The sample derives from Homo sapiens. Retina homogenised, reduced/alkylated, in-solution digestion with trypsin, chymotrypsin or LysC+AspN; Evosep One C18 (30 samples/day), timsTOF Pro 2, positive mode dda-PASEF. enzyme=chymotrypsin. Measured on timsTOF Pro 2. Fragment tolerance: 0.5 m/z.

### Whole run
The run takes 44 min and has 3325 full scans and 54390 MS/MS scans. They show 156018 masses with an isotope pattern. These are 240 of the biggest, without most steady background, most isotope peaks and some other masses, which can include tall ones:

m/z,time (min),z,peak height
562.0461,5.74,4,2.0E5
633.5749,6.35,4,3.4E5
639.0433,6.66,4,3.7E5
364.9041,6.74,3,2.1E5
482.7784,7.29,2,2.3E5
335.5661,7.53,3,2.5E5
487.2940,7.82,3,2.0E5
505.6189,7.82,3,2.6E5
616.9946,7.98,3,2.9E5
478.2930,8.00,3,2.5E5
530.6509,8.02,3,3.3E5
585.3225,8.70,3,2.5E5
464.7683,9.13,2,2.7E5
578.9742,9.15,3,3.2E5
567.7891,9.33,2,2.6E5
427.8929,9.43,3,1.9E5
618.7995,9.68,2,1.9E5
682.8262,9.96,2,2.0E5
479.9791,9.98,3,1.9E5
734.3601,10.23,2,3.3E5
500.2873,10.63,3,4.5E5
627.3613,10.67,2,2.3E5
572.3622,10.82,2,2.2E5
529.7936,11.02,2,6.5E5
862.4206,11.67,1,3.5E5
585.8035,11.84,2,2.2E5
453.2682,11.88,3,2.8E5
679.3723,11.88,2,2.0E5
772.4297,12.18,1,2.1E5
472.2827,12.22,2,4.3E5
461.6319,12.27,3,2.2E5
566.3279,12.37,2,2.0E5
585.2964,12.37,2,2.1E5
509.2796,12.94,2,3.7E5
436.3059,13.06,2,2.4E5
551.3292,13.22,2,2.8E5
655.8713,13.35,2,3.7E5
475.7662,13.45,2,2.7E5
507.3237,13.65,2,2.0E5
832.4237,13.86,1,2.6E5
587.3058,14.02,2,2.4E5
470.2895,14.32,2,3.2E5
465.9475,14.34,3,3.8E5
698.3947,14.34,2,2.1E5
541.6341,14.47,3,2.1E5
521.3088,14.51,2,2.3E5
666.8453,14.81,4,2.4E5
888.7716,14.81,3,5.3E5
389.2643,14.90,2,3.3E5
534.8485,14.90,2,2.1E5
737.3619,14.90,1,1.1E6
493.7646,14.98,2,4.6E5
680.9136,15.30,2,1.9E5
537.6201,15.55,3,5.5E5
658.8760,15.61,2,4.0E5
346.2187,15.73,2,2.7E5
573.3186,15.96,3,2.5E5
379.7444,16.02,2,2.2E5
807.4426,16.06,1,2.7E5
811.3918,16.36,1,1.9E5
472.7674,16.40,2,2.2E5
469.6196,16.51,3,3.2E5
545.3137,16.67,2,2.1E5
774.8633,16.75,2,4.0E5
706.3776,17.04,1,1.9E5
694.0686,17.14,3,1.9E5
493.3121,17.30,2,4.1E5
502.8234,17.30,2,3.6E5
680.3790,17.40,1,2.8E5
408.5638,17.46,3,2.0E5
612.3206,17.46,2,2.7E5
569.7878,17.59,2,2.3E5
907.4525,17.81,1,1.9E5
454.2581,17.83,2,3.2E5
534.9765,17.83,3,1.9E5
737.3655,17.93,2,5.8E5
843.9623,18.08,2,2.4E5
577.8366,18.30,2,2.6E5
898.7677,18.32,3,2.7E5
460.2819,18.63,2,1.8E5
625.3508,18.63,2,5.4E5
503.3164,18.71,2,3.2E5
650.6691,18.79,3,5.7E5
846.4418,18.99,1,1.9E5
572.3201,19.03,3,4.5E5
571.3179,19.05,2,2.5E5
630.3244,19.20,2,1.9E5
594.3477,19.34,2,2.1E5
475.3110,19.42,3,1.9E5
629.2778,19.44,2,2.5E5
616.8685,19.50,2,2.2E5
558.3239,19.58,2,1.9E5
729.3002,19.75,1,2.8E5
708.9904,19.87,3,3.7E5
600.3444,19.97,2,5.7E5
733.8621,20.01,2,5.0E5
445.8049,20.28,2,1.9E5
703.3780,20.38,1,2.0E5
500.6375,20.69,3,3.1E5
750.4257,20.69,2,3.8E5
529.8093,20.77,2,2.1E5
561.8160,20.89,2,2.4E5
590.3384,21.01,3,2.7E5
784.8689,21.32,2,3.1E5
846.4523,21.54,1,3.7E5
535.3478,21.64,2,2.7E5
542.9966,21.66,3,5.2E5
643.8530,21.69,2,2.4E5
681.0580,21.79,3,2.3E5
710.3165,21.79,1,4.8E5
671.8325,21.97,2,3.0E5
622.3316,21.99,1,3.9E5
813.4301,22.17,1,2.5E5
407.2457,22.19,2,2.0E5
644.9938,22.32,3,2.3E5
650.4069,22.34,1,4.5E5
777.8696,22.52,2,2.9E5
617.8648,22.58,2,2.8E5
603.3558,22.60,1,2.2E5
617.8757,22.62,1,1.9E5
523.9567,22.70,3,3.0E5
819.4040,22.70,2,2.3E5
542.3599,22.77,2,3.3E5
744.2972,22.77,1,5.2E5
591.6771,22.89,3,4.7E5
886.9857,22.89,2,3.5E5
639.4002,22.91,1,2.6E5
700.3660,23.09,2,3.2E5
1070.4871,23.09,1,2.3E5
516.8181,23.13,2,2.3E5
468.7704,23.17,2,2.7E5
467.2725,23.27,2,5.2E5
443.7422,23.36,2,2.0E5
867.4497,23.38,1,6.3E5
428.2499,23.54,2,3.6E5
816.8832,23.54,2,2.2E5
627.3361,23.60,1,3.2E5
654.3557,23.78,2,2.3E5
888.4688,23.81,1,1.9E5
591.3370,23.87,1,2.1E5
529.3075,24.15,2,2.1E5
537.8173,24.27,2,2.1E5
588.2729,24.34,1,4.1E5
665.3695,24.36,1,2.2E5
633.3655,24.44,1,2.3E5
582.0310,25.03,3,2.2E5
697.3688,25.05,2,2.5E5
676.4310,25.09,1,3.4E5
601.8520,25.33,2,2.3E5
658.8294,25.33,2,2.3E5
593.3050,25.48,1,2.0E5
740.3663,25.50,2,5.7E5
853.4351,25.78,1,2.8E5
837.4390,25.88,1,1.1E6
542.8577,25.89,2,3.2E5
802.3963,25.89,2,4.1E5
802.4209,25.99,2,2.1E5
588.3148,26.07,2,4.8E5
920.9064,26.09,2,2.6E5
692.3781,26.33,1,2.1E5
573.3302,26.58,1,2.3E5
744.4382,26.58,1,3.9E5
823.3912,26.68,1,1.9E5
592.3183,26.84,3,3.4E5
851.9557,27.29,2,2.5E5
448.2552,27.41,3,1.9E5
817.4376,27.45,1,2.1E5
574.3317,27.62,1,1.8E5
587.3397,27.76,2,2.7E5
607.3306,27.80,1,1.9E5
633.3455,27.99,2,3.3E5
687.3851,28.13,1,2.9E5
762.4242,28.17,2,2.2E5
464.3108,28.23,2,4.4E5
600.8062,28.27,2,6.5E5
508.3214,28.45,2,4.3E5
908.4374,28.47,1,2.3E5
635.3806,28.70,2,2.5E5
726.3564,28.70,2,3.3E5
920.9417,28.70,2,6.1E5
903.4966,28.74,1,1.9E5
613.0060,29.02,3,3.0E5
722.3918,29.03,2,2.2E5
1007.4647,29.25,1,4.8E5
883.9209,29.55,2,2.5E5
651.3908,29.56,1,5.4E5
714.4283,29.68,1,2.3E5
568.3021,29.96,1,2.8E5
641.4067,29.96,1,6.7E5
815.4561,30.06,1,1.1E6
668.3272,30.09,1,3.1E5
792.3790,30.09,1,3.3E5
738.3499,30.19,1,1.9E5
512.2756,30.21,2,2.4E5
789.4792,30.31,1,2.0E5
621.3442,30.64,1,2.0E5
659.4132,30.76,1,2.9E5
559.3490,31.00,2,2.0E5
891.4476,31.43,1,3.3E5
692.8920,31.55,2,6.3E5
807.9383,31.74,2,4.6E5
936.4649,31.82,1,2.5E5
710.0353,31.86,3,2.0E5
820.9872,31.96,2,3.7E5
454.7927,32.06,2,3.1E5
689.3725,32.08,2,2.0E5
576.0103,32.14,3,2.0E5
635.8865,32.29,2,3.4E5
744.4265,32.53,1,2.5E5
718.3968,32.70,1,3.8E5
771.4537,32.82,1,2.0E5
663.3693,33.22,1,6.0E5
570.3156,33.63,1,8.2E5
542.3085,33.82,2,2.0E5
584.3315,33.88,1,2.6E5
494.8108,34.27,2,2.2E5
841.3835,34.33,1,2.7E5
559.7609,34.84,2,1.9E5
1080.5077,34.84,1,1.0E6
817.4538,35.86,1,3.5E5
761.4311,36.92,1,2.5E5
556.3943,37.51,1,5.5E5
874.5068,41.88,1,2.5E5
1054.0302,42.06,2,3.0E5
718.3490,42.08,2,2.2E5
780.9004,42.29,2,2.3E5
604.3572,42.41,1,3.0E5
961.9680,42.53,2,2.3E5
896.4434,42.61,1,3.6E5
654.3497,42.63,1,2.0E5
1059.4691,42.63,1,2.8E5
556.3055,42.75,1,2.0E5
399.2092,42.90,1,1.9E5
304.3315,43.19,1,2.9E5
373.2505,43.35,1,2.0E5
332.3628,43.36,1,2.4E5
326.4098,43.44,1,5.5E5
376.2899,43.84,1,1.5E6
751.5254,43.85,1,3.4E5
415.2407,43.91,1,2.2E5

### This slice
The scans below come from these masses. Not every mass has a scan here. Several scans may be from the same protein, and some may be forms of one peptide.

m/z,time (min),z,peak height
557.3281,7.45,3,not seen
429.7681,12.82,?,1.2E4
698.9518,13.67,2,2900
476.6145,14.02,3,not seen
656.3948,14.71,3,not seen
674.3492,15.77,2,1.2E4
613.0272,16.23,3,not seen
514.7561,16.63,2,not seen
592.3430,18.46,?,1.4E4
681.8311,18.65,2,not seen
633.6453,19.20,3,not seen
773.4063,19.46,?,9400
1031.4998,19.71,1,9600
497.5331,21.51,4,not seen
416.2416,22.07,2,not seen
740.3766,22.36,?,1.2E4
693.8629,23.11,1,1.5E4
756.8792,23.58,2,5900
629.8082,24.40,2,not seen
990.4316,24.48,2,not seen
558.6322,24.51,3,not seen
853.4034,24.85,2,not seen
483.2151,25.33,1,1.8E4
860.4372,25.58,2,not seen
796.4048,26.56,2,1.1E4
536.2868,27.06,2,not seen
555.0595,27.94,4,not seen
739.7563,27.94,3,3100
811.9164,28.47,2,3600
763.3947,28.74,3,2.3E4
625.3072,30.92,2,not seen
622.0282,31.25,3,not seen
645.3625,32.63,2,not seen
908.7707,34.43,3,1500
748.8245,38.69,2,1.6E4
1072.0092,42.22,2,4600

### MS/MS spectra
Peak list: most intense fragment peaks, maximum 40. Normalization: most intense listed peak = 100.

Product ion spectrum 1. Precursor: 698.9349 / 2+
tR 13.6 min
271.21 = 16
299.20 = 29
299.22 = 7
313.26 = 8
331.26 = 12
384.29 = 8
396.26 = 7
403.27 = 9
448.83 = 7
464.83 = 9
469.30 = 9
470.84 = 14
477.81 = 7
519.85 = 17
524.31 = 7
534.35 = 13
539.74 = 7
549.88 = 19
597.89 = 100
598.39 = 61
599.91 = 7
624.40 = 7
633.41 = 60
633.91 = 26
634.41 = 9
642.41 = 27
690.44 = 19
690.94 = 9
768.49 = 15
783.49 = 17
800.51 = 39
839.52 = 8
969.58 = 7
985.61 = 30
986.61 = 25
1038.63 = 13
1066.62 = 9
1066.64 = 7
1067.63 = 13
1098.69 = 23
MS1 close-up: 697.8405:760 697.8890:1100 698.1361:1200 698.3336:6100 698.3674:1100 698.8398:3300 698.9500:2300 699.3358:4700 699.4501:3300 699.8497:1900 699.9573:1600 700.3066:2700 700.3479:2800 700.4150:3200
Candidate peptides:
1. AGAVIGKGGKNIKAL (0.99)
Explained peaks: y3 = 331.26, y8 = 800.51, y9^2 = 464.83, y10 = 985.61, y11 = 1098.69, y11^2 = 549.88, b4 = 299.20, b6 = 469.30, b10 = 839.52, b12 = 1066.62, b13^2 = 597.89, b14^2 = 633.41, y3-H2O = 313.26, y8-NH3 = 783.49, b14-H2O^2 = 624.40, a4 = 271.21, a5 = 384.29, a12 = 1038.63

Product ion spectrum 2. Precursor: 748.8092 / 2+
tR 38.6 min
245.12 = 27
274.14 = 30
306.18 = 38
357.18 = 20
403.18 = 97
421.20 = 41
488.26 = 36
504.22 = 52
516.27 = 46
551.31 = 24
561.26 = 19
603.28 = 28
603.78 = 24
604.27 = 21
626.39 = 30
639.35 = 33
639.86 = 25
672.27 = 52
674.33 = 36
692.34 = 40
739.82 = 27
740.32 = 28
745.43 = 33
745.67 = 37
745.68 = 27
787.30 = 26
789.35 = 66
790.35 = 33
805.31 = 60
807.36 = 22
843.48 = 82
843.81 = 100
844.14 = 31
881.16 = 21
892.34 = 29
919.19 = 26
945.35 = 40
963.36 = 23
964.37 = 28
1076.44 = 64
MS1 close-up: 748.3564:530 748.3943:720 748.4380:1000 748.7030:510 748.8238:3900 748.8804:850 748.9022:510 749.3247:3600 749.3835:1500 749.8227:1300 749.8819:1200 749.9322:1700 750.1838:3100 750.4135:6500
Candidate peptides:
1. SADETWDSAIDTW (0.99)
Explained peaks: y2 = 306.18, y3 = 421.20, y6 = 692.34, y7 = 807.36, b3 = 274.14, b4 = 403.18, b5 = 504.22, b7 = 805.31, b8 = 892.34, b9 = 963.36, b10 = 1076.44, b6-H2O = 672.27, b7-H2O = 787.30, b9-H2O = 945.35, precursor-H2O^2 = 739.82

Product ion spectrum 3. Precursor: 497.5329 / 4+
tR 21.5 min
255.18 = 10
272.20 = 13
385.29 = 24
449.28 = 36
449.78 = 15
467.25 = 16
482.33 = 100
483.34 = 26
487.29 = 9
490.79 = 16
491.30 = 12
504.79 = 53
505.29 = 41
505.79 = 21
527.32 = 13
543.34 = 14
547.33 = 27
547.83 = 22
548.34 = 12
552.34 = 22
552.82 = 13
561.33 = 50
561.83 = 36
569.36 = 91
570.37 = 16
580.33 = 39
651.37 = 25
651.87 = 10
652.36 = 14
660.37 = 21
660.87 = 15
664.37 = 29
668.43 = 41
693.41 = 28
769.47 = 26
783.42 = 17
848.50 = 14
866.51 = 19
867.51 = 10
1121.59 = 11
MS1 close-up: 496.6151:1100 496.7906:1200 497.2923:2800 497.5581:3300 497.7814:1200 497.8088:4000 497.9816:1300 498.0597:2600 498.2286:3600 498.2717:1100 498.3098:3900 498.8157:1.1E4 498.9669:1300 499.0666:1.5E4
Candidate peptides:
1. KTQGPRDPQLPTVSPLPR (0.99)
Explained peaks: y2 = 272.20, y3 = 385.29, y4 = 482.33, y5 = 569.36, y7 = 769.47, y8 = 866.51, y9^2 = 490.79, b7 = 783.42, b9^2 = 504.79, b10 = 1121.59, b10^2 = 561.33, y2-NH3 = 255.18, y8-H2O = 848.50, y5-NH3 or b10-H2O^2 = 552.34, y12^2 or b12^2 = 660.37, y6 or b6 = 668.43, y4 isotope = 483.34, y5 isotope = 570.37, y8 isotope = 867.51

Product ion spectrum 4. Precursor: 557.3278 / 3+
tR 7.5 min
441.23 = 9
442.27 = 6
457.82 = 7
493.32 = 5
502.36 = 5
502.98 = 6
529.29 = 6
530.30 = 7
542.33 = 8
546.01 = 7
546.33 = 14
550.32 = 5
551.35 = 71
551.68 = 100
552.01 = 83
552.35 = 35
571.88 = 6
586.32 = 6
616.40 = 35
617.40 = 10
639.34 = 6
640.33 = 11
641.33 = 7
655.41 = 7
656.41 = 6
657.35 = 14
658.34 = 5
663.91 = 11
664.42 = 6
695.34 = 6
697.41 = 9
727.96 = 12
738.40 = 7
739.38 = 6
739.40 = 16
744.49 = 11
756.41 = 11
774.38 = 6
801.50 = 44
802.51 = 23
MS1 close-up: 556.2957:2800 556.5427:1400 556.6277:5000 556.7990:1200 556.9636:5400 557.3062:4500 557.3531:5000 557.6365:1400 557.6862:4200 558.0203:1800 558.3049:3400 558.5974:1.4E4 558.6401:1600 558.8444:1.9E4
Candidate peptides:
1. QSKNAGAVIGKGGKNIK (0.99)
Explained peaks: y4 = 502.36, y6 = 616.40, y7 = 744.49, y8 = 801.50, y9^2 = 457.82, y14^2 = 663.91, y15^2 = 727.96, b5 = 529.29, b6 = 586.32, b7 = 657.35, b8 = 756.41, b4-NH3 = 441.23, b7-H2O = 639.34, b8-H2O = 738.40, b8-NH3 = 739.40, precursor-H2O^3 = 551.68, y6 isotope = 617.40, b7 isotope = 658.34, y8 isotope = 802.51

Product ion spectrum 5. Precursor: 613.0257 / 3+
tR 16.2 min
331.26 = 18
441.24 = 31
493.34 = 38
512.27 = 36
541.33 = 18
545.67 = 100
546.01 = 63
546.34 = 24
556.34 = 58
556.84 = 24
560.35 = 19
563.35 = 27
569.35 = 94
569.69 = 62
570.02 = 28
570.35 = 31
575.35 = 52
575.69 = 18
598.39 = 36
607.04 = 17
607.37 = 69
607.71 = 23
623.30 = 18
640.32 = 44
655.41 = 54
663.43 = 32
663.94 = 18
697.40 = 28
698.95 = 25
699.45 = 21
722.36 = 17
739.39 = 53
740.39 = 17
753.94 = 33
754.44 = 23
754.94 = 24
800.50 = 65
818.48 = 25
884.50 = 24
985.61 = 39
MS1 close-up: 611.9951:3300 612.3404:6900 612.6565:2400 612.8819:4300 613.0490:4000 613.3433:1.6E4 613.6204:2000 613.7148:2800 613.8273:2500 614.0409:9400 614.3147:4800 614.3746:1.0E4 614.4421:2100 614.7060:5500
Relative to scan 1, the neutral mass is about 440.20 Da heavier. Shared peaks include that scan's y3, y8 and y10. Moved by the same mass: scan 1's b4 to 739.39 (b8 here).
Candidate peptides:
1. (-17.03)-QSKNAGAVIGKGGKNIKAL (0.99)
Explained peaks: y3 = 331.26, y8 = 800.50, y10 = 985.61, y10^2 = 493.34, y14^2 = 663.43, y15^2 = 698.95, b4 = 441.24, b5 = 512.27, b7 = 640.32, b8 = 739.39, b15^2 = 697.40, b16^2 = 753.94, b17^3 = 545.67, b18^3 = 569.69, b7-NH3 = 623.30, b8-NH3 = 722.36, precursor-H2O^3 = 607.37, b8 isotope = 740.39

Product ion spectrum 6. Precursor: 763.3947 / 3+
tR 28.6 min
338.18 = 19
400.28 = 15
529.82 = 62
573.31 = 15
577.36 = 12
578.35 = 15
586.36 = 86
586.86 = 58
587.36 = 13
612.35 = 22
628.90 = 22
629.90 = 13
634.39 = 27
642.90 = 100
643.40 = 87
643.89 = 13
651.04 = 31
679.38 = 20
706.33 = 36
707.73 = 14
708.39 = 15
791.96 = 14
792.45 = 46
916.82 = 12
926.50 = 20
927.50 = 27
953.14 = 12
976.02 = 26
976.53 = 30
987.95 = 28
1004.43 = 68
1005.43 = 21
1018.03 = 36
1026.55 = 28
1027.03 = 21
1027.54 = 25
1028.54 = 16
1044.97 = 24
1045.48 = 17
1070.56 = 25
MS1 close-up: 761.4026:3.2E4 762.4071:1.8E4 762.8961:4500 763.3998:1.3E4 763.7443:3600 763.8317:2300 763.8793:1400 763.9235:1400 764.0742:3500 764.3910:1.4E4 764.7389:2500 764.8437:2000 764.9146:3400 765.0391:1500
Candidate peptides:
1. SKLAKDSNTILLPSNPGDVTSM (0.90)
Explained peaks: y3 = 338.18, y7 = 706.33, y10 = 1004.43, b4 = 400.28, b6 = 643.40, b10^2 = 529.82, b11^2 = 586.36, b12^2 = 642.90, b15^2 = 791.96, b18^2 = 926.50, b19^2 = 976.53, b19^3 = 651.04, b20^2 = 1026.55, b21^2 = 1070.56, b9-H2O = 927.50, b11-H2O^2 = 577.36, y10 isotope = 1005.43

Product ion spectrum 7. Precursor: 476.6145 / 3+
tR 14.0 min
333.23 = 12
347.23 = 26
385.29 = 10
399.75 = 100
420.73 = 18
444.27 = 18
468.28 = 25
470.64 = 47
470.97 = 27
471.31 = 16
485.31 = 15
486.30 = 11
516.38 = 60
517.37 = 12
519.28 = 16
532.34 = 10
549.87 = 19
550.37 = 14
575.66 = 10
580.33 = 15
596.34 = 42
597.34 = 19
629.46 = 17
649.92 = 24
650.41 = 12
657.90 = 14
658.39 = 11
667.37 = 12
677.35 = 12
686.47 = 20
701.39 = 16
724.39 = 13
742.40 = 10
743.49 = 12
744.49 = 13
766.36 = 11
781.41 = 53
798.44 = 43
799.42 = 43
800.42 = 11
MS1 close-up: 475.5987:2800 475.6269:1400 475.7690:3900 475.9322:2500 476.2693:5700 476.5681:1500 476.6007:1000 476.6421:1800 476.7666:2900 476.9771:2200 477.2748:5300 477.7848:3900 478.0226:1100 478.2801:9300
Candidate peptides:
1. ESIRQAGGIGKAKL (0.99)
Explained peaks: y5 = 516.38, y6 = 629.46, y7 = 686.47, y8 = 743.49, y13^2 = 649.92, b7 = 742.40, b8 = 799.42, b10^2 = 485.31, b4-H2O = 468.28, b5-H2O = 596.34, b6-H2O = 667.37, precursor-H2O^3 = 470.64, y5 isotope = 517.37, b5-H2O isotope = 597.34, b8 isotope = 800.42

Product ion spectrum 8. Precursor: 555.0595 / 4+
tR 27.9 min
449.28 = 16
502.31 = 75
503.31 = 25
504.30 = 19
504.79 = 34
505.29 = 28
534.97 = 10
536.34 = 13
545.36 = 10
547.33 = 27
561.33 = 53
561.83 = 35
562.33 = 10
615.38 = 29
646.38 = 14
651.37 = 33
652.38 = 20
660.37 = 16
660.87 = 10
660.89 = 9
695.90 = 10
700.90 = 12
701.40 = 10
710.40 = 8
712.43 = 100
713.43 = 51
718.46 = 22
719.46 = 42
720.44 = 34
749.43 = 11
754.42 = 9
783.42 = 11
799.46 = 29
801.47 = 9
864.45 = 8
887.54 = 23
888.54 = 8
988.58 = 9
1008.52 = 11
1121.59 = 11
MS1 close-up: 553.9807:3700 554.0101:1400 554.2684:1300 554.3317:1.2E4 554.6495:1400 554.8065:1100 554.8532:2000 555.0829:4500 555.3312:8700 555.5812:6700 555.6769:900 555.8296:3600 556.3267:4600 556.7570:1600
Against scan 3, this peptide measures about 230.11 Da heavier. Recurring here: scan 3's b7, b9^2, b10 and b10^2. Shifted by that mass: that scan's y2 to 502.31 (y4 here), y3 to 615.38 (y5 here), y4 to 712.43 (y6 here), y5 to 799.46 (y7 here).
Candidate peptides:
1. KTQGPRDPQLPTVSPLPRVM (0.90)
Explained peaks: y4 = 502.31, y5 = 615.38, y6 = 712.43, y7 = 799.46, b7 = 783.42, b9 = 1008.52, b9^2 = 504.79, b10 = 1121.59, b10^2 = 561.33, b13-H2O^2 = 700.90, b6-NH3 or b12-H2O^2 = 651.37, b12^2 or y12-H2O^2 = 660.37, y4 isotope = 503.31, y6 isotope = 713.43

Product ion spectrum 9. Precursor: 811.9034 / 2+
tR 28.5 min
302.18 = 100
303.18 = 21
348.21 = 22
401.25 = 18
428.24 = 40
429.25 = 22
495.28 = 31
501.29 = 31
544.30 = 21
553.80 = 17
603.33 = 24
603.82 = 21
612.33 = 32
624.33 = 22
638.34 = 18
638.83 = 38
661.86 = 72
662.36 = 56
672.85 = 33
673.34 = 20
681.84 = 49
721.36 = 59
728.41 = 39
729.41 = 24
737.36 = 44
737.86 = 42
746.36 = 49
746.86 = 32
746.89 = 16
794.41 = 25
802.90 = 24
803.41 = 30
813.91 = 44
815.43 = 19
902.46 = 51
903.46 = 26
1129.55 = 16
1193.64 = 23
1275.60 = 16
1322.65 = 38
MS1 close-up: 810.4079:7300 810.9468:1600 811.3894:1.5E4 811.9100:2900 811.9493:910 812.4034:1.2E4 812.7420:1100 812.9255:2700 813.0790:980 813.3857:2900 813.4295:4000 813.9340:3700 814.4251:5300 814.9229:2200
Candidate peptides:
1. TKAAEGGLSSPEFSEL (0.90)
Explained peaks: y3 = 348.21, y4 = 495.28, y5 = 624.33, y6 = 721.36, y13 = 1322.65, b5 = 501.29, b8 = 728.41, b9 = 815.43, b10 = 902.46, b13 = 1275.60, b13^2 = 638.34, b14^2 = 681.84, b15^2 = 746.36, precursor-H2O^2 = 802.90, b10 isotope = 903.46

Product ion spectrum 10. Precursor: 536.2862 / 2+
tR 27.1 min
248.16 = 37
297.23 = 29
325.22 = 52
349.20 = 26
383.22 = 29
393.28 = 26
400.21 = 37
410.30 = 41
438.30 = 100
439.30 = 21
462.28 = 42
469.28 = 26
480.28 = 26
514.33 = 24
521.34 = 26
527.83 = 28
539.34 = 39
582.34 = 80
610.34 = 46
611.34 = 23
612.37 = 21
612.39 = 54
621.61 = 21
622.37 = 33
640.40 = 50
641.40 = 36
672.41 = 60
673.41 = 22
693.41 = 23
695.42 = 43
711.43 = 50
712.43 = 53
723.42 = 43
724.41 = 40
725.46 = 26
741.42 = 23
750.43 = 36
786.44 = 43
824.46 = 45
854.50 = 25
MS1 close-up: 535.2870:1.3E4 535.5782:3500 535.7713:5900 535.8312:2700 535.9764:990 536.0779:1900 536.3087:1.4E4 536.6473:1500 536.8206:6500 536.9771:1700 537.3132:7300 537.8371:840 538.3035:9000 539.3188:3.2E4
Candidate peptides:
1. GDLGGPIITTQ (0.99)
Explained peaks: y2 = 248.16, y3 = 349.20, y4 = 462.28, y6 = 672.41, y8 = 786.44, b5 = 400.21, b7 = 610.34, b8 = 723.42, b9 = 824.46, b4-H2O = 325.22, a6 = 469.28, b7 isotope = 611.34, y6 isotope = 673.41

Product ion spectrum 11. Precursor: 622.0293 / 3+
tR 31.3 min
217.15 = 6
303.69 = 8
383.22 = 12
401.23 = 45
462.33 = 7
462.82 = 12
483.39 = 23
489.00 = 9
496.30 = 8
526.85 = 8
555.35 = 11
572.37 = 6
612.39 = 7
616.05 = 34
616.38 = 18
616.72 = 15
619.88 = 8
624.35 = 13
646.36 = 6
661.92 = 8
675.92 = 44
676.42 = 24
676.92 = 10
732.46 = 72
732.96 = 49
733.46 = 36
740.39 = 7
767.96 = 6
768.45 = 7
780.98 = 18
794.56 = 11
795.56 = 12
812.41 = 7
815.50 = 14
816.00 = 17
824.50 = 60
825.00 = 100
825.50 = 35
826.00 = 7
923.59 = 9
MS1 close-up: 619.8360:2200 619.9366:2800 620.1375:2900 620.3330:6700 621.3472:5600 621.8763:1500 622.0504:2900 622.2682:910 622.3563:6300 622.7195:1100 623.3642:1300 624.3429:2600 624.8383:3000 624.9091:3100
Candidate peptides:
1. KKIIPTLEEGLQLPSPT (0.99)
Explained peaks: y2 = 217.15, y4 = 401.23, y8 = 812.41, b4 = 483.39, b7 = 794.56, b8 = 923.59, b10^2 = 555.35, b12^2 = 675.92, b13^2 = 732.46, b13^3 = 489.00, b14^2 = 780.98, b15^2 = 824.50, y4-H2O = 383.22, y5-H2O = 496.30, y6-H2O = 624.35, b15-H2O^2 = 815.50, precursor-H2O^3 = 616.05

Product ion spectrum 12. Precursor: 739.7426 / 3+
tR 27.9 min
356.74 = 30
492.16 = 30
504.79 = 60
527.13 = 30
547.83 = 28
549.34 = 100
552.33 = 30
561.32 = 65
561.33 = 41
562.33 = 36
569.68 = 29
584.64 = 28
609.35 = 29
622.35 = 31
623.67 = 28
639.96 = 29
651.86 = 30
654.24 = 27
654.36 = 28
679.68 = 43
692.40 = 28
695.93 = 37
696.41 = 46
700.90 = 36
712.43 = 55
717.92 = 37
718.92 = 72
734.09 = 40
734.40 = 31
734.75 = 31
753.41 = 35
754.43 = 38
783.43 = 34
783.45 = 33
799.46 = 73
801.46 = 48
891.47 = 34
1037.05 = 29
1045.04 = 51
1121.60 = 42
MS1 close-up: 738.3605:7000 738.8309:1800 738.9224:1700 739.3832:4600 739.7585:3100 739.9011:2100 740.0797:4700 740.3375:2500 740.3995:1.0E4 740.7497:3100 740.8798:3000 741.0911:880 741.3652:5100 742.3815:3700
The same neutral mass as scan 8, in a different charge state and at about the same time. Shared peaks include scan 8's b7, b9^2, b10, b10^2, y6 and y7.
Candidate peptides:
1. KTQGPRDPQLPTVSPLPRVM (0.90)
Explained peaks: y6 = 712.43, y6^2 = 356.74, y7 = 799.46, y13^2 = 717.92, y15^3 = 569.68, y19^2 = 1045.04, b7 = 783.43, b9^2 = 504.79, b10 = 1121.60, b10^2 = 561.32, b14^2 = 753.41, precursor-H2O^3 = 734.09

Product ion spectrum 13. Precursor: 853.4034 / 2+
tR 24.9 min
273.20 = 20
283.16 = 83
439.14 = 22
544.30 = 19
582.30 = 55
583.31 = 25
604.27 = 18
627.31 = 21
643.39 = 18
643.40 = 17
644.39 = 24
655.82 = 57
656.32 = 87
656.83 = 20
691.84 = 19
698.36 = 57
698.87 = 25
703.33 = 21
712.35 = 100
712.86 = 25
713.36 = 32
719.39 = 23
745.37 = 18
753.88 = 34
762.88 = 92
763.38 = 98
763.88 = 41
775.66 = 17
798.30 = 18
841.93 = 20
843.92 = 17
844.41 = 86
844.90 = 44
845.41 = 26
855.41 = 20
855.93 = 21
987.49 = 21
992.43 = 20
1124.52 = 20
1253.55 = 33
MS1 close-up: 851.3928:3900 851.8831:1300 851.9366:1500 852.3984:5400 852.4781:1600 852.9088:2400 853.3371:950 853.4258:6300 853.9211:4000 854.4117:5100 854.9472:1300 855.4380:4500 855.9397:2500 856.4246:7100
Candidate peptides:
1. NVSSDTVQHGVEGLTY (0.90)
Explained peaks: y2 = 283.16, y5 = 582.30, b6 = 604.27, b7 = 703.33, b11 = 1124.52, b12 = 1253.55, b12^2 = 627.31, b13^2 = 655.82, b14^2 = 712.35, b15^2 = 762.88, a3 = 273.20, precursor-H2O^2 = 844.41, y5 isotope = 583.31

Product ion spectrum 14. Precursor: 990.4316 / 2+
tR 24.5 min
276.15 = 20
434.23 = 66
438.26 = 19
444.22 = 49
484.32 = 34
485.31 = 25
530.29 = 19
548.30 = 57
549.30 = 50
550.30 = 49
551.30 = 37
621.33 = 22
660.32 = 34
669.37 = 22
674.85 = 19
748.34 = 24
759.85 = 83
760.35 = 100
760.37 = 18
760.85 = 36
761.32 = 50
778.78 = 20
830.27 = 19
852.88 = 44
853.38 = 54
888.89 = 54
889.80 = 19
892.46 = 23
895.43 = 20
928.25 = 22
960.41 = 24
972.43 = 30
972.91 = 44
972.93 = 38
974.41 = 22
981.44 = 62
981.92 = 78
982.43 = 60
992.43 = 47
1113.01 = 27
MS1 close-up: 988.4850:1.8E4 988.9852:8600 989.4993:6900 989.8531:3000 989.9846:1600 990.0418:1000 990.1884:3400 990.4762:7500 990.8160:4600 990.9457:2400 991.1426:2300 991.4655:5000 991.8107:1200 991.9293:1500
Candidate peptides:
1. SSTWPTSTNEKPETDNW (0.90)
Explained peaks: y3 = 434.23, y13^2 = 759.85, y14^2 = 852.88, b3 = 276.15, b6 = 660.32, b4-H2O = 444.22, b8-H2O = 830.27, precursor-H2O^2 = 981.44

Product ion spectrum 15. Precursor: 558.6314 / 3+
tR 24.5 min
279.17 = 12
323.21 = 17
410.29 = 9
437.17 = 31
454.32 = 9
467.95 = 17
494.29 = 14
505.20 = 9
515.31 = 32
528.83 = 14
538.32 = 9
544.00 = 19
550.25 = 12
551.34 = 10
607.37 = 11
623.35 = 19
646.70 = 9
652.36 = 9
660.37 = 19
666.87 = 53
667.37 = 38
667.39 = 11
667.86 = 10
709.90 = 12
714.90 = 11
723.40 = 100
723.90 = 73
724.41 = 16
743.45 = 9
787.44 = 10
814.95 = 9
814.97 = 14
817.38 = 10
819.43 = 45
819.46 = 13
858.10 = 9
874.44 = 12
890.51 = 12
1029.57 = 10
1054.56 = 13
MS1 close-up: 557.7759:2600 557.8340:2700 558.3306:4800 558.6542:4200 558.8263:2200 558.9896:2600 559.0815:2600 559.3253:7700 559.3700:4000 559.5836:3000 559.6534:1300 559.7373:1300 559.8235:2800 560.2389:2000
Candidate peptides:
1. DLISESPIKGRAQPY (0.90)
Explained peaks: y2 = 279.17, y7 = 819.43, y7^2 = 410.29, y9 = 1029.57, y9^2 = 515.31, y11^2 = 623.35, y12^2 = 666.87, y13^2 = 723.40

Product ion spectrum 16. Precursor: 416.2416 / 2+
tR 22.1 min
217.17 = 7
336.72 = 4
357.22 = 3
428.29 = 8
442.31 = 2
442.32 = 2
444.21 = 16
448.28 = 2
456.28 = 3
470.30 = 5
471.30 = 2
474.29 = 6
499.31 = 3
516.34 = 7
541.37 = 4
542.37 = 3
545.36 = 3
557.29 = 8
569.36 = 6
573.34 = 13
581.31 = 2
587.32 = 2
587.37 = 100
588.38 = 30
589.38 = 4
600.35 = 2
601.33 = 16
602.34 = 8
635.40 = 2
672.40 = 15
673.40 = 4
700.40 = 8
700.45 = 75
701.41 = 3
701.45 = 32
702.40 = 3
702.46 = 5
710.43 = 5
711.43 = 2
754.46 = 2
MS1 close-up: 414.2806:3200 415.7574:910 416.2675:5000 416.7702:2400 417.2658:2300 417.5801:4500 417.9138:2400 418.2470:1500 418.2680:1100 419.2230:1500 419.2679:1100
Candidate peptides:
1. MLAREVL (0.60)
2. MIERGLI (0.35)
The fragments do not clearly separate these candidates.
Explained peaks for the leading candidate: y4 = 516.34, y5 = 587.37, y6 = 700.45, b5 = 601.33, y4-NH3 = 499.31, y5-H2O = 569.36, a2 = 217.17, a4 = 444.21, a5 = 573.34, a6 = 672.40, y5 isotope = 588.38, b5 isotope = 602.34, y6 isotope = 701.41

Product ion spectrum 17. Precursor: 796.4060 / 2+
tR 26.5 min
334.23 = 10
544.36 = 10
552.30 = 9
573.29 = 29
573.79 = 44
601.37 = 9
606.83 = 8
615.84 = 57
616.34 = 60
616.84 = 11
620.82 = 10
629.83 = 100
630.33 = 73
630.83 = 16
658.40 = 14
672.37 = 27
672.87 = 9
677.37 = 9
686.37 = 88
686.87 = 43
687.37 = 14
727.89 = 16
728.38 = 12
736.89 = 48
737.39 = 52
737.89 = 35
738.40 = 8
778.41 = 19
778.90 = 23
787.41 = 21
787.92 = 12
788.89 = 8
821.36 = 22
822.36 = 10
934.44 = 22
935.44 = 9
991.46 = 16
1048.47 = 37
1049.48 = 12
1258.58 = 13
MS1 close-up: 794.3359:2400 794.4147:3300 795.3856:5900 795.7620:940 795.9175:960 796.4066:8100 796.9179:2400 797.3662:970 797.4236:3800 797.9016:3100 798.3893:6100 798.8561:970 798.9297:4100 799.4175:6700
Candidate peptides:
1. AGGRGSYGDLGGPIITT (0.99)
Explained peaks: y3 = 334.23, y5 = 544.36, y6 = 601.37, y7 = 658.40, b9 = 821.36, b10 = 934.44, b11 = 991.46, b12 = 1048.47, b13^2 = 573.29, b14 = 1258.58, b14^2 = 629.83, b15^2 = 686.37, b16^2 = 736.89, precursor-H2O^2 = 787.41, b9 isotope = 822.36, b10 isotope = 935.44, b12 isotope = 1049.48

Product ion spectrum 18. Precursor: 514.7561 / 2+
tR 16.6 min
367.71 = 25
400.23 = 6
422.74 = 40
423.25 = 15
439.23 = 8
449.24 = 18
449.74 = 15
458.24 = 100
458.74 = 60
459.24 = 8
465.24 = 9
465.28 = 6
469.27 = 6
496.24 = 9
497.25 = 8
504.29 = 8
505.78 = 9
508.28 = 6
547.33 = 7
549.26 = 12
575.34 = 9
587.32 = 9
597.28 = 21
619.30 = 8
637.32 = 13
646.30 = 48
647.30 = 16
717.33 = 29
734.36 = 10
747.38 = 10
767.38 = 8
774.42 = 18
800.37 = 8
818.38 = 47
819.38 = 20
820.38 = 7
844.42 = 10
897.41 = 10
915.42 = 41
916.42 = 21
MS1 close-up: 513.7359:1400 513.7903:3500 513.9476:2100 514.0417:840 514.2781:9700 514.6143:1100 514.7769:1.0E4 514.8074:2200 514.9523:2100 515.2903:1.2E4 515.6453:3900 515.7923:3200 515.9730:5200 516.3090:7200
Candidate peptides:
1. IPTAPHTEY (0.99)
Explained peaks: y4 = 549.26, y5 = 646.30, y6 = 717.33, y7 = 818.38, y8 = 915.42, y8^2 = 458.24, y7-H2O = 800.37, y8-H2O = 897.41, precursor-H2O^2 = 505.78, y5 isotope = 647.30, y7 isotope = 819.38, y8 isotope = 916.42

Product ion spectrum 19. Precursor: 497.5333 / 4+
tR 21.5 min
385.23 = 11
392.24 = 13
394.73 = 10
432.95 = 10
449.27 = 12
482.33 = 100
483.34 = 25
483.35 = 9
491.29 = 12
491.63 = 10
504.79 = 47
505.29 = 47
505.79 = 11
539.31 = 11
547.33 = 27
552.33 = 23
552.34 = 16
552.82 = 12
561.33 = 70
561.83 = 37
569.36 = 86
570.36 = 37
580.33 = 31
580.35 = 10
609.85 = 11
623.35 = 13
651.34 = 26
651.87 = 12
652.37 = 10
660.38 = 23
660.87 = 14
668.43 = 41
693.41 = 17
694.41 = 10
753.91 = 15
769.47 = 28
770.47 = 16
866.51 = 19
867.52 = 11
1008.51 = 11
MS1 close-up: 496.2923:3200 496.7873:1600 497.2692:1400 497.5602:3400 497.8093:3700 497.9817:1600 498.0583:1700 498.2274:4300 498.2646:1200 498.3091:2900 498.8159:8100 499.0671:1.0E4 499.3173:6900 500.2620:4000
The same precursor as scan 3 and at about the same time. Shared peaks include scan 3's b9^2, b10^2, y3, y4, y5, y7 and y8.
Candidate peptides:
1. KTQGPRDPQLPTVSPLPR (0.99)
Explained peaks: y3 = 385.23, y4 = 482.33, y5 = 569.36, y7 = 769.47, y8 = 866.51, b7^2 = 392.24, b9 = 1008.51, b9^2 = 504.79, b10^2 = 561.33, b11^2 = 609.85, y5-NH3 or b10-H2O^2 = 552.33, b12^2 or y12^2 = 660.38, y6 or b6 = 668.43, y4 isotope = 483.34, y5 isotope = 570.36, y7 isotope = 770.47, y8 isotope = 867.52

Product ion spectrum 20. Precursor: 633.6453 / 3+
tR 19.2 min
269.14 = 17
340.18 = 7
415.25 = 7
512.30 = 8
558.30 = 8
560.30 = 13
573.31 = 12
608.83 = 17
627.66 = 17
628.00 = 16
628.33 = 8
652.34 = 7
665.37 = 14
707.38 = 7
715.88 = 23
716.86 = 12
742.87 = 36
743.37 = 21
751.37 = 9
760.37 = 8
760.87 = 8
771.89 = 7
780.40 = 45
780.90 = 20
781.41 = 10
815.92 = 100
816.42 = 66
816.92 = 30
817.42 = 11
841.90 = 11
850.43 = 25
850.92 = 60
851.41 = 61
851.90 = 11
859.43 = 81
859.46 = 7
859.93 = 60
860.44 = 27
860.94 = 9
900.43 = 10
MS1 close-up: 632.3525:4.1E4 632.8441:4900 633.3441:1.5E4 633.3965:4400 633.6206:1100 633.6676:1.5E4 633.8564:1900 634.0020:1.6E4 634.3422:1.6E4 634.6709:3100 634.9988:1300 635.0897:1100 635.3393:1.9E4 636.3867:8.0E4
Candidate peptides:
1. VVTDPRADHQPLTEASY (0.99)
Explained peaks: y2 = 269.14, y3 = 340.18, y7 = 780.40, y13^2 = 742.87, y15^2 = 850.92, y16^2 = 900.43, b4 = 415.25, b5 = 512.30, b10^2 = 560.30, b11^2 = 608.83, b13^2 = 715.88, b15^2 = 815.92, b16^2 = 859.43, y15-H2O^2 = 841.90, b12^2 or y6-H2O = 665.37, precursor-H2O^3 = 627.66

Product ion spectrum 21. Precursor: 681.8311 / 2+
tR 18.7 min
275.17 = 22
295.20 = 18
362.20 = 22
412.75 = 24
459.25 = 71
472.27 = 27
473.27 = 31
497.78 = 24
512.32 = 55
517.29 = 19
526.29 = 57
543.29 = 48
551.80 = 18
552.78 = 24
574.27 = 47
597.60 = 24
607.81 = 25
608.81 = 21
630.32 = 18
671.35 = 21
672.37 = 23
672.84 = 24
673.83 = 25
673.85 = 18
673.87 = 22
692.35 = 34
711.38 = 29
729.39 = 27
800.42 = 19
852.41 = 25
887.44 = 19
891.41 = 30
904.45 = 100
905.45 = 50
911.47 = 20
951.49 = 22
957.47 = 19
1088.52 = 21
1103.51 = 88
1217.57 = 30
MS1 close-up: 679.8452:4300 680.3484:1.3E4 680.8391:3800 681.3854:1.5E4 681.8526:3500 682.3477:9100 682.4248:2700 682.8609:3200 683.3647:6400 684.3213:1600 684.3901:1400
Candidate peptides:
1. VKLTTDMDPSQQ (0.99)
Explained peaks: y2 = 275.17, y3 = 362.20, y4 = 459.25, y5 = 574.27, b5 = 543.29, b8 = 904.45, b10 = 1088.52, b5-NH3 = 526.29, b8-NH3 = 887.44, precursor-H2O^2 = 672.84, b8 isotope = 905.45

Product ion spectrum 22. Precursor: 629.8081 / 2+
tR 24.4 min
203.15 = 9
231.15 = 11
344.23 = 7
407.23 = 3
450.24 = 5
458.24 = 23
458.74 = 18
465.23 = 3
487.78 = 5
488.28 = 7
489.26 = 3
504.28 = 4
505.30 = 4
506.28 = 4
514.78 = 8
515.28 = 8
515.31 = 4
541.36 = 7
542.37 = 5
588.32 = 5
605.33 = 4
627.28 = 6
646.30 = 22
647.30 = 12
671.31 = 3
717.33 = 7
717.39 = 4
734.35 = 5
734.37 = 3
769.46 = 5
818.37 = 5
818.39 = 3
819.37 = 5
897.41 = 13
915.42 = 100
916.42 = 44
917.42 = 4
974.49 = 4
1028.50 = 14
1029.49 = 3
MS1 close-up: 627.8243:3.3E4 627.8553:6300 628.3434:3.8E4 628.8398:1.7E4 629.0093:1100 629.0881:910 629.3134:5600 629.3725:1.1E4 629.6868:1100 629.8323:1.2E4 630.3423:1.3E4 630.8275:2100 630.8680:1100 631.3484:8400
Compared with scan 18, the neutral mass is about 230.10 Da heavier. Shared peaks include that scan's y5, y6, y7, y8 and y8^2.
Candidate peptides:
1. VMIPTAPHTEY (0.99)
Explained peaks: y5 = 646.30, y6 = 717.33, y7 = 818.37, y8 = 915.42, y8^2 = 458.24, y9 = 1028.50, y9^2 = 514.78, b2 = 231.15, b3 = 344.23, y8-H2O = 897.41, a2 = 203.15, y5 isotope = 647.30, y8 isotope = 916.42, y9 isotope = 1029.49

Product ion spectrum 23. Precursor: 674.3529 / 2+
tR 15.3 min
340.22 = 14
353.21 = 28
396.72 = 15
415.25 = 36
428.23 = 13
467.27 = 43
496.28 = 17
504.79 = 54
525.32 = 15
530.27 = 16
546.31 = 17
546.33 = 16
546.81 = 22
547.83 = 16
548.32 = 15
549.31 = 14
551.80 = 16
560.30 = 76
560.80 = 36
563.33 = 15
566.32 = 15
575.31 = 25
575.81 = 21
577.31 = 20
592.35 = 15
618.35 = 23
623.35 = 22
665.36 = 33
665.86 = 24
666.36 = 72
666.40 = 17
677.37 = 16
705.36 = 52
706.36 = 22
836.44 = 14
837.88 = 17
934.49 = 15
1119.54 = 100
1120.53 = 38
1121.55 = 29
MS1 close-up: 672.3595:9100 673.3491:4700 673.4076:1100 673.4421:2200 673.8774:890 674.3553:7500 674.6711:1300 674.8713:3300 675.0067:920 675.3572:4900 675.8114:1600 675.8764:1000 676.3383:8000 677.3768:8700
Against scan 20, this peptide measures about 551.22 Da lighter. Shared peaks include that scan's b4 and b10^2. Shifted by that mass, divided by the ion's charge: that scan's y13^2 to 467.27 (y8^2 here), y15^2 to 575.31 (y10^2 here).
Candidate peptides:
1. VVTDPRADHQPL (0.99)
Explained peaks: y7 = 836.44, y8^2 = 467.27, y10^2 = 575.31, b4 = 415.25, b9^2 = 496.28, b10 = 1119.54, b10^2 = 560.30, y3-NH3 = 340.22, y5-NH3 = 592.35, precursor-H2O^2 = 665.36, b10 isotope = 1120.53

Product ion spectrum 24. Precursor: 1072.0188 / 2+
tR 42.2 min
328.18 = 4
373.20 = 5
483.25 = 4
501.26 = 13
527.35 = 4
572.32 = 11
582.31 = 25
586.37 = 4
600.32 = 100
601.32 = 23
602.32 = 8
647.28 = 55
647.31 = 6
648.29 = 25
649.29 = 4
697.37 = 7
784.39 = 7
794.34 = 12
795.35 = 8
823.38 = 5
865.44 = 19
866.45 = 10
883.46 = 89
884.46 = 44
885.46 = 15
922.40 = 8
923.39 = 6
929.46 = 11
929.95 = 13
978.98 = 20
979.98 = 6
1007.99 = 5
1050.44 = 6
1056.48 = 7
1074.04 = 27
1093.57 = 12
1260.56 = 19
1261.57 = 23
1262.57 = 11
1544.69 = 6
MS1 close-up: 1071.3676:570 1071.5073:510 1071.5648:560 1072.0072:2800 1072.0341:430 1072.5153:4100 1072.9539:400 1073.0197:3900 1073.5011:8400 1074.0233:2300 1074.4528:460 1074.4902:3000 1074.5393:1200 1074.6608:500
Candidate peptides:
1. SEGVQVPSVPIQQFPTEDW (0.99)
Explained peaks: y5 = 647.28, y6 = 794.34, y7 = 922.40, y8 = 1050.44, y10 = 1260.56, b4 = 373.20, b5 = 501.26, b6 = 600.32, b7 = 697.37, b8 = 784.39, b9 = 883.46, b11 = 1093.57, b5-H2O = 483.25, b6-H2O = 582.31, b9-H2O = 865.44, a6 = 572.32, b6 isotope = 601.32, y6 isotope = 795.35, b9 isotope = 884.46

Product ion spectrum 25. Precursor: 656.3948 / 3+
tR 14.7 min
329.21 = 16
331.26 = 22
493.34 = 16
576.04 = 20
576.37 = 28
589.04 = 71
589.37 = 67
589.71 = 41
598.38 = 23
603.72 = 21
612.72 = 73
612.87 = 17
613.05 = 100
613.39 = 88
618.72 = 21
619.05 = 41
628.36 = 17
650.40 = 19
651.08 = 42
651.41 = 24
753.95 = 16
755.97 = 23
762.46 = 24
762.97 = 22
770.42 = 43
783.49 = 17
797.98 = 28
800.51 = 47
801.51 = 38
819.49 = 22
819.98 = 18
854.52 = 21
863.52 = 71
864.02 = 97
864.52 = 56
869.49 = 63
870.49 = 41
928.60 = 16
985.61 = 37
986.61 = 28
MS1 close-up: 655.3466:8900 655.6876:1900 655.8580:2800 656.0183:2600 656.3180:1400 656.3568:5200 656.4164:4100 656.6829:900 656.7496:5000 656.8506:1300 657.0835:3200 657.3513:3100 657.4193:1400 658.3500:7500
Compared with scan 1, the neutral mass is about 570.31 Da heavier. The peaks in common include scan 1's y3, y8 and y10. Shifted by that mass: that scan's b4 to 869.49 (b9 here).
Candidate peptides:
1. LQSKNAGAVIGKGGKNIKAL (0.99)
Explained peaks: y3 = 331.26, y8 = 800.51, y9 = 928.60, y10 = 985.61, y10^2 = 493.34, y16^2 = 755.97, y17^2 = 819.98, y18^2 = 863.52, y19^3 = 619.05, b3 = 329.21, b8 = 770.42, b9 = 869.49, b16^2 = 762.46, b18^3 = 589.04, y8-NH3 = 783.49, y18-H2O^2 = 854.52, b13^2 or b19^3 = 612.72, precursor-H2O^3 = 650.40, b9 isotope = 870.49, y10 isotope = 986.61

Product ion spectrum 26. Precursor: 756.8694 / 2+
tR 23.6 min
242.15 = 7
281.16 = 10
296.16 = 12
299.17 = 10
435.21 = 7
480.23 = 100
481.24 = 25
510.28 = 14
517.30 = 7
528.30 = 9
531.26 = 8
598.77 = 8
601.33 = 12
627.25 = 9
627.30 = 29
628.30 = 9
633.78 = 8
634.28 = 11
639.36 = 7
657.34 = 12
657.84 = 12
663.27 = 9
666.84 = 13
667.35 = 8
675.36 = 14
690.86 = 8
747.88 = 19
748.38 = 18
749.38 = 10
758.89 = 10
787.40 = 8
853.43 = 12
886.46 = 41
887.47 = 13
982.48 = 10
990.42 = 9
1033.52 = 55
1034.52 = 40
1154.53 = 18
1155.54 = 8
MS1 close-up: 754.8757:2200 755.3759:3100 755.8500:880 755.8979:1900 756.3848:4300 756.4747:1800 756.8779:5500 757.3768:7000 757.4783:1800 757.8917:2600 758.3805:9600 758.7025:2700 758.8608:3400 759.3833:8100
Candidate peptides:
1. TGTVGDKAGVFPSNY (0.90)
Explained peaks: y2 = 296.16, y4 = 480.23, y5 = 627.30, y9 = 982.48, y11 = 1154.53, b6 = 531.26, b9 = 787.40, b10 = 886.46, b11 = 1033.52, b11^2 = 517.30, b3-H2O = 242.15, precursor-H2O^2 = 747.88, y4 isotope = 481.24, y5 isotope = 628.30, b10 isotope = 887.47, b11 isotope = 1034.52, y11 isotope = 1155.54

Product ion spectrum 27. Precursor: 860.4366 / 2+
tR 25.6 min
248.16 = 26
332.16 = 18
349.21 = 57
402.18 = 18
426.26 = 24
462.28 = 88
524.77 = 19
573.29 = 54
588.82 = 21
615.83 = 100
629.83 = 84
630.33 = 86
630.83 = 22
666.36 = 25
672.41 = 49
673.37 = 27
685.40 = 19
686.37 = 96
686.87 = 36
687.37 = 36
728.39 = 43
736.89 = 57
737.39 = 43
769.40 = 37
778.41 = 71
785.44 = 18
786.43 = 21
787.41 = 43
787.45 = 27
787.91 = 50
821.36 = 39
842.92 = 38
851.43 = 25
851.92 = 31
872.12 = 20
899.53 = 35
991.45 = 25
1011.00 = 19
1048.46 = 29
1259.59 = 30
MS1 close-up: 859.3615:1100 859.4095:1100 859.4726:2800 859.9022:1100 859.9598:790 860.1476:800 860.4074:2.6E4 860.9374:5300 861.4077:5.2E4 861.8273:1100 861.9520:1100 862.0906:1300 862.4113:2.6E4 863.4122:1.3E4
Compared with scan 17, this peptide measures about 128.06 Da heavier. Shared peaks include that scan's b9, b11, b12, b13^2, b14^2, b15^2 and b16^2. Moved by the same mass: scan 17's y3 to 462.28 (y4 here), y5 to 672.41 (y6 here), y7 to 786.43 (y8 here).
Candidate peptides:
1. AGGRGSYGDLGGPIITTQ (0.99)
Explained peaks: y2 = 248.16, y3 = 349.21, y4 = 462.28, y6 = 672.41, y8 = 786.43, y9 = 899.53, b9 = 821.36, b11 = 991.45, b12 = 1048.46, b12^2 = 524.77, b13^2 = 573.29, b14^2 = 629.83, b15^2 = 686.37, b16^2 = 736.89, y3-NH3 = 332.16, b17^2 or y16-H2O^2 = 787.41, precursor-H2O^2 = 851.92, y6 isotope = 673.37

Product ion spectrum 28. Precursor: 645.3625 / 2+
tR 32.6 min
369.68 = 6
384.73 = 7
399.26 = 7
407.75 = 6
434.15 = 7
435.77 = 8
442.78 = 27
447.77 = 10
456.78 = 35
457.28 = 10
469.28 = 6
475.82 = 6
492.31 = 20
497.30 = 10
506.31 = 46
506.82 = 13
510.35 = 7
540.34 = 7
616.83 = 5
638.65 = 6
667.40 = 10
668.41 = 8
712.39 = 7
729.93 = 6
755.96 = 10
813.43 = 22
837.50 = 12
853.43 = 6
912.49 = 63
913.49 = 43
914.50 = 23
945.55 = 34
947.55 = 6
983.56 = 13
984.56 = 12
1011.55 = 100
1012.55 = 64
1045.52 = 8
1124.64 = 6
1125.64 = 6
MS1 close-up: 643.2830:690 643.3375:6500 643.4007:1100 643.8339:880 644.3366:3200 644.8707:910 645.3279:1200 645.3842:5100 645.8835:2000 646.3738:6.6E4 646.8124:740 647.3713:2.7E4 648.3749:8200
Candidate peptides:
1. SSGLPRNTVVLF (0.99)
Explained peaks: y8 = 945.55, b7 = 712.39, b8 = 813.43, b9 = 912.49, b9^2 = 456.78, b10 = 1011.55, b10^2 = 506.31, b11 = 1124.64, a10 = 983.56, b9 isotope = 913.49, b10 isotope = 1012.55

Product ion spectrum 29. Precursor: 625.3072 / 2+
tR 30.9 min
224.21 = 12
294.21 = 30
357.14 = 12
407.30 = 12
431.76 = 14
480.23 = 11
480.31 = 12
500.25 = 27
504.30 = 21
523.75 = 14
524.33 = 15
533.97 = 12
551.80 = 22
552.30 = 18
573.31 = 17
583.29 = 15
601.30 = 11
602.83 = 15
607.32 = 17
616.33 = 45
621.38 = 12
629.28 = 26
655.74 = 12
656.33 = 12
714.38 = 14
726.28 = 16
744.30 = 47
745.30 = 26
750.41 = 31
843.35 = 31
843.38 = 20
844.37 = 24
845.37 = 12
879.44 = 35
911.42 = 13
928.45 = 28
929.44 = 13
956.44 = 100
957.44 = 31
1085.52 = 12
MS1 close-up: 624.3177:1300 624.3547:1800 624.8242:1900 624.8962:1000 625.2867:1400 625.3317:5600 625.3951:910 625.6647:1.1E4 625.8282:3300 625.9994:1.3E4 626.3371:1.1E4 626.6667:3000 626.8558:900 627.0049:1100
Candidate peptides:
1. (-17.03)-QMKEEDVLKF (0.99)
Explained peaks: y2 = 294.21, y3 = 407.30, y5 = 621.38, y6 = 750.41, y7 = 879.44, y8^2 = 504.30, b4 = 500.25, b5 = 629.28, b6 = 744.30, b7 = 843.35, b8 = 956.44, b6-H2O = 726.28, a5 = 601.30, a8 = 928.45, precursor-H2O^2 = 616.33, b6 isotope = 745.30, b8 isotope = 957.44

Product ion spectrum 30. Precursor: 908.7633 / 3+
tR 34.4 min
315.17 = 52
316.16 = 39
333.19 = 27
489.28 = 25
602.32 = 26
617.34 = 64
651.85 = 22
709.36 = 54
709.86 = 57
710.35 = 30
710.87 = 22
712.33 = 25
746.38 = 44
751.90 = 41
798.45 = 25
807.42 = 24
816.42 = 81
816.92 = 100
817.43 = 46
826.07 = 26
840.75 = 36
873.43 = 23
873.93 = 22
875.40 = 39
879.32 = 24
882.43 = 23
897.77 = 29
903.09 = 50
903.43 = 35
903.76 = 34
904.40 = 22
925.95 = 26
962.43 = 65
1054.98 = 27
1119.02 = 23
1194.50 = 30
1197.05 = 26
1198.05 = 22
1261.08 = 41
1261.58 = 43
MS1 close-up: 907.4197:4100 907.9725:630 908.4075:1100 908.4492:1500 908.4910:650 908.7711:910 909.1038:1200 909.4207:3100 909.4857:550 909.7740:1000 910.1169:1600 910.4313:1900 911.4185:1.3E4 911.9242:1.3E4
Candidate peptides:
1. LEANKIEFEEVDITMSEEQRQW (0.99)
Explained peaks: y2 = 333.19, y3 = 489.28, y4 = 617.34, y5 = 746.38, y6 = 875.40, y7 = 962.43, y9 = 1194.50, y13^2 = 826.07, b7 = 798.45, b10^2 = 602.32, b11^2 = 651.85, b12^2 = 709.36, b14^2 = 816.42, b15^2 = 882.43, b16^2 = 925.95, b18^2 = 1054.98, b19^2 = 1119.02, b21^2 = 1261.08, b21^3 = 840.75, y2-H2O = 315.17, b14-H2O^2 = 807.42, b20^2 or y19-H2O^2 = 1197.05, precursor-H2O^3 = 903.09

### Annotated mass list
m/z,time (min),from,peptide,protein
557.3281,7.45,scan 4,QSKNAGAVIGKGGKNIK,HNRNPK
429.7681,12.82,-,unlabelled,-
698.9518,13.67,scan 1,AGAVIGKGGKNIKAL,HNRNPK
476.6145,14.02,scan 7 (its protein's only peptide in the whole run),ESIRQAGGIGKAKL,WASHC1 (or a close relative) (rests on one peptide)
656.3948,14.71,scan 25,LQSKNAGAVIGKGGKNIKAL,HNRNPK
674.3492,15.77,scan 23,VVTDPRADHQPL,RPSA (or a close relative)
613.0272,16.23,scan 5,(-17.03)-QSKNAGAVIGKGGKNIKAL,HNRNPK
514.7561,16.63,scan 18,IPTAPHTEY,MAP6
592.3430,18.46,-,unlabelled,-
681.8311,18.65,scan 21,VKLTTDMDPSQQ,ITSN1
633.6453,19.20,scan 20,VVTDPRADHQPLTEASY,RPSA (or a close relative)
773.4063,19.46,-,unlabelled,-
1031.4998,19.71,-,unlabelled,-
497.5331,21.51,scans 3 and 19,KTQGPRDPQLPTVSPLPR,MAP6
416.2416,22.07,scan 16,MLAREVL (uncertain),"RPSA (or a close relative), if the peptide is right"
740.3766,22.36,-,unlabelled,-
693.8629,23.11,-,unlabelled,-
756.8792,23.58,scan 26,TGTVGDKAGVFPSNY,ITSN1
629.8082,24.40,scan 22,VMIPTAPHTEY,MAP6
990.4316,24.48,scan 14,SSTWPTSTNEKPETDNW,ITSN1
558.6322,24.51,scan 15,DLISESPIKGRAQPY,HNRNPK
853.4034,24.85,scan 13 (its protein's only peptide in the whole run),NVSSDTVQHGVEGLTY,COMMD2 (rests on one peptide)
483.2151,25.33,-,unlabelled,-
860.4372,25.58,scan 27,AGGRGSYGDLGGPIITTQ,HNRNPK
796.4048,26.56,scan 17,AGGRGSYGDLGGPIITT,HNRNPK
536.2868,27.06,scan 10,GDLGGPIITTQ,HNRNPK
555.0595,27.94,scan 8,KTQGPRDPQLPTVSPLPRVM,MAP6
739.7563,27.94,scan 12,KTQGPRDPQLPTVSPLPRVM,MAP6
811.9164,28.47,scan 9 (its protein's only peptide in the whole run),TKAAEGGLSSPEFSEL,FAM98B (rests on one peptide)
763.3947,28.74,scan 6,SKLAKDSNTILLPSNPGDVTSM,STOML2
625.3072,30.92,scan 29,(-17.03)-QMKEEDVLKF,RPSA (or a close relative)
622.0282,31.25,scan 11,KKIIPTLEEGLQLPSPT,HNRNPK
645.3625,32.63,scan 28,SSGLPRNTVVLF,STOML2
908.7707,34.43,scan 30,LEANKIEFEEVDITMSEEQRQW,SH3BGRL2
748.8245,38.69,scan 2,SADETWDSAIDTW,HNRNPK
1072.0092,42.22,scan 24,SEGVQVPSVPIQQFPTEDW,RPSA (or a close relative)

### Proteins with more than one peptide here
- Scans 1, 2, 4, 5, 10, 11, 15, 17, 25 and 27: 10 peptides of Heterogeneous nuclear ribonucleoprotein K (HNRNPK, P61978). These scans cover residues 49-68, 102-118, 211-225, 340-352 and 374-391 of its 463 residues.
- Scans 3, 8, 12, 18, 19 and 22: 4 peptides of Microtubule-associated protein 6 (MAP6, Q96JE9). These scans cover residues 780-808 of its 813 residues.
- Scans 6 and 28: 2 peptides of Stomatin-like protein 2, mitochondrial (STOML2, Q9UJZ1). These scans cover residues 29-40 and 287-308 of its 356 residues.
- Scans 14, 21 and 26: 3 peptides of Intersectin-1 (ITSN1, Q15811). These scans cover residues 854-870, 1040-1054 and 1209-1220 of its 1721 residues.
- Scans 20, 23, 24 and 29: 4 peptides of Small ribosomal subunit protein uS2 (RPSA, P08865). These scans cover residues 9-18, 123-139 and 249-267 of its 295 residues. Each could also come from a close relative. Scan 16 may belong here too.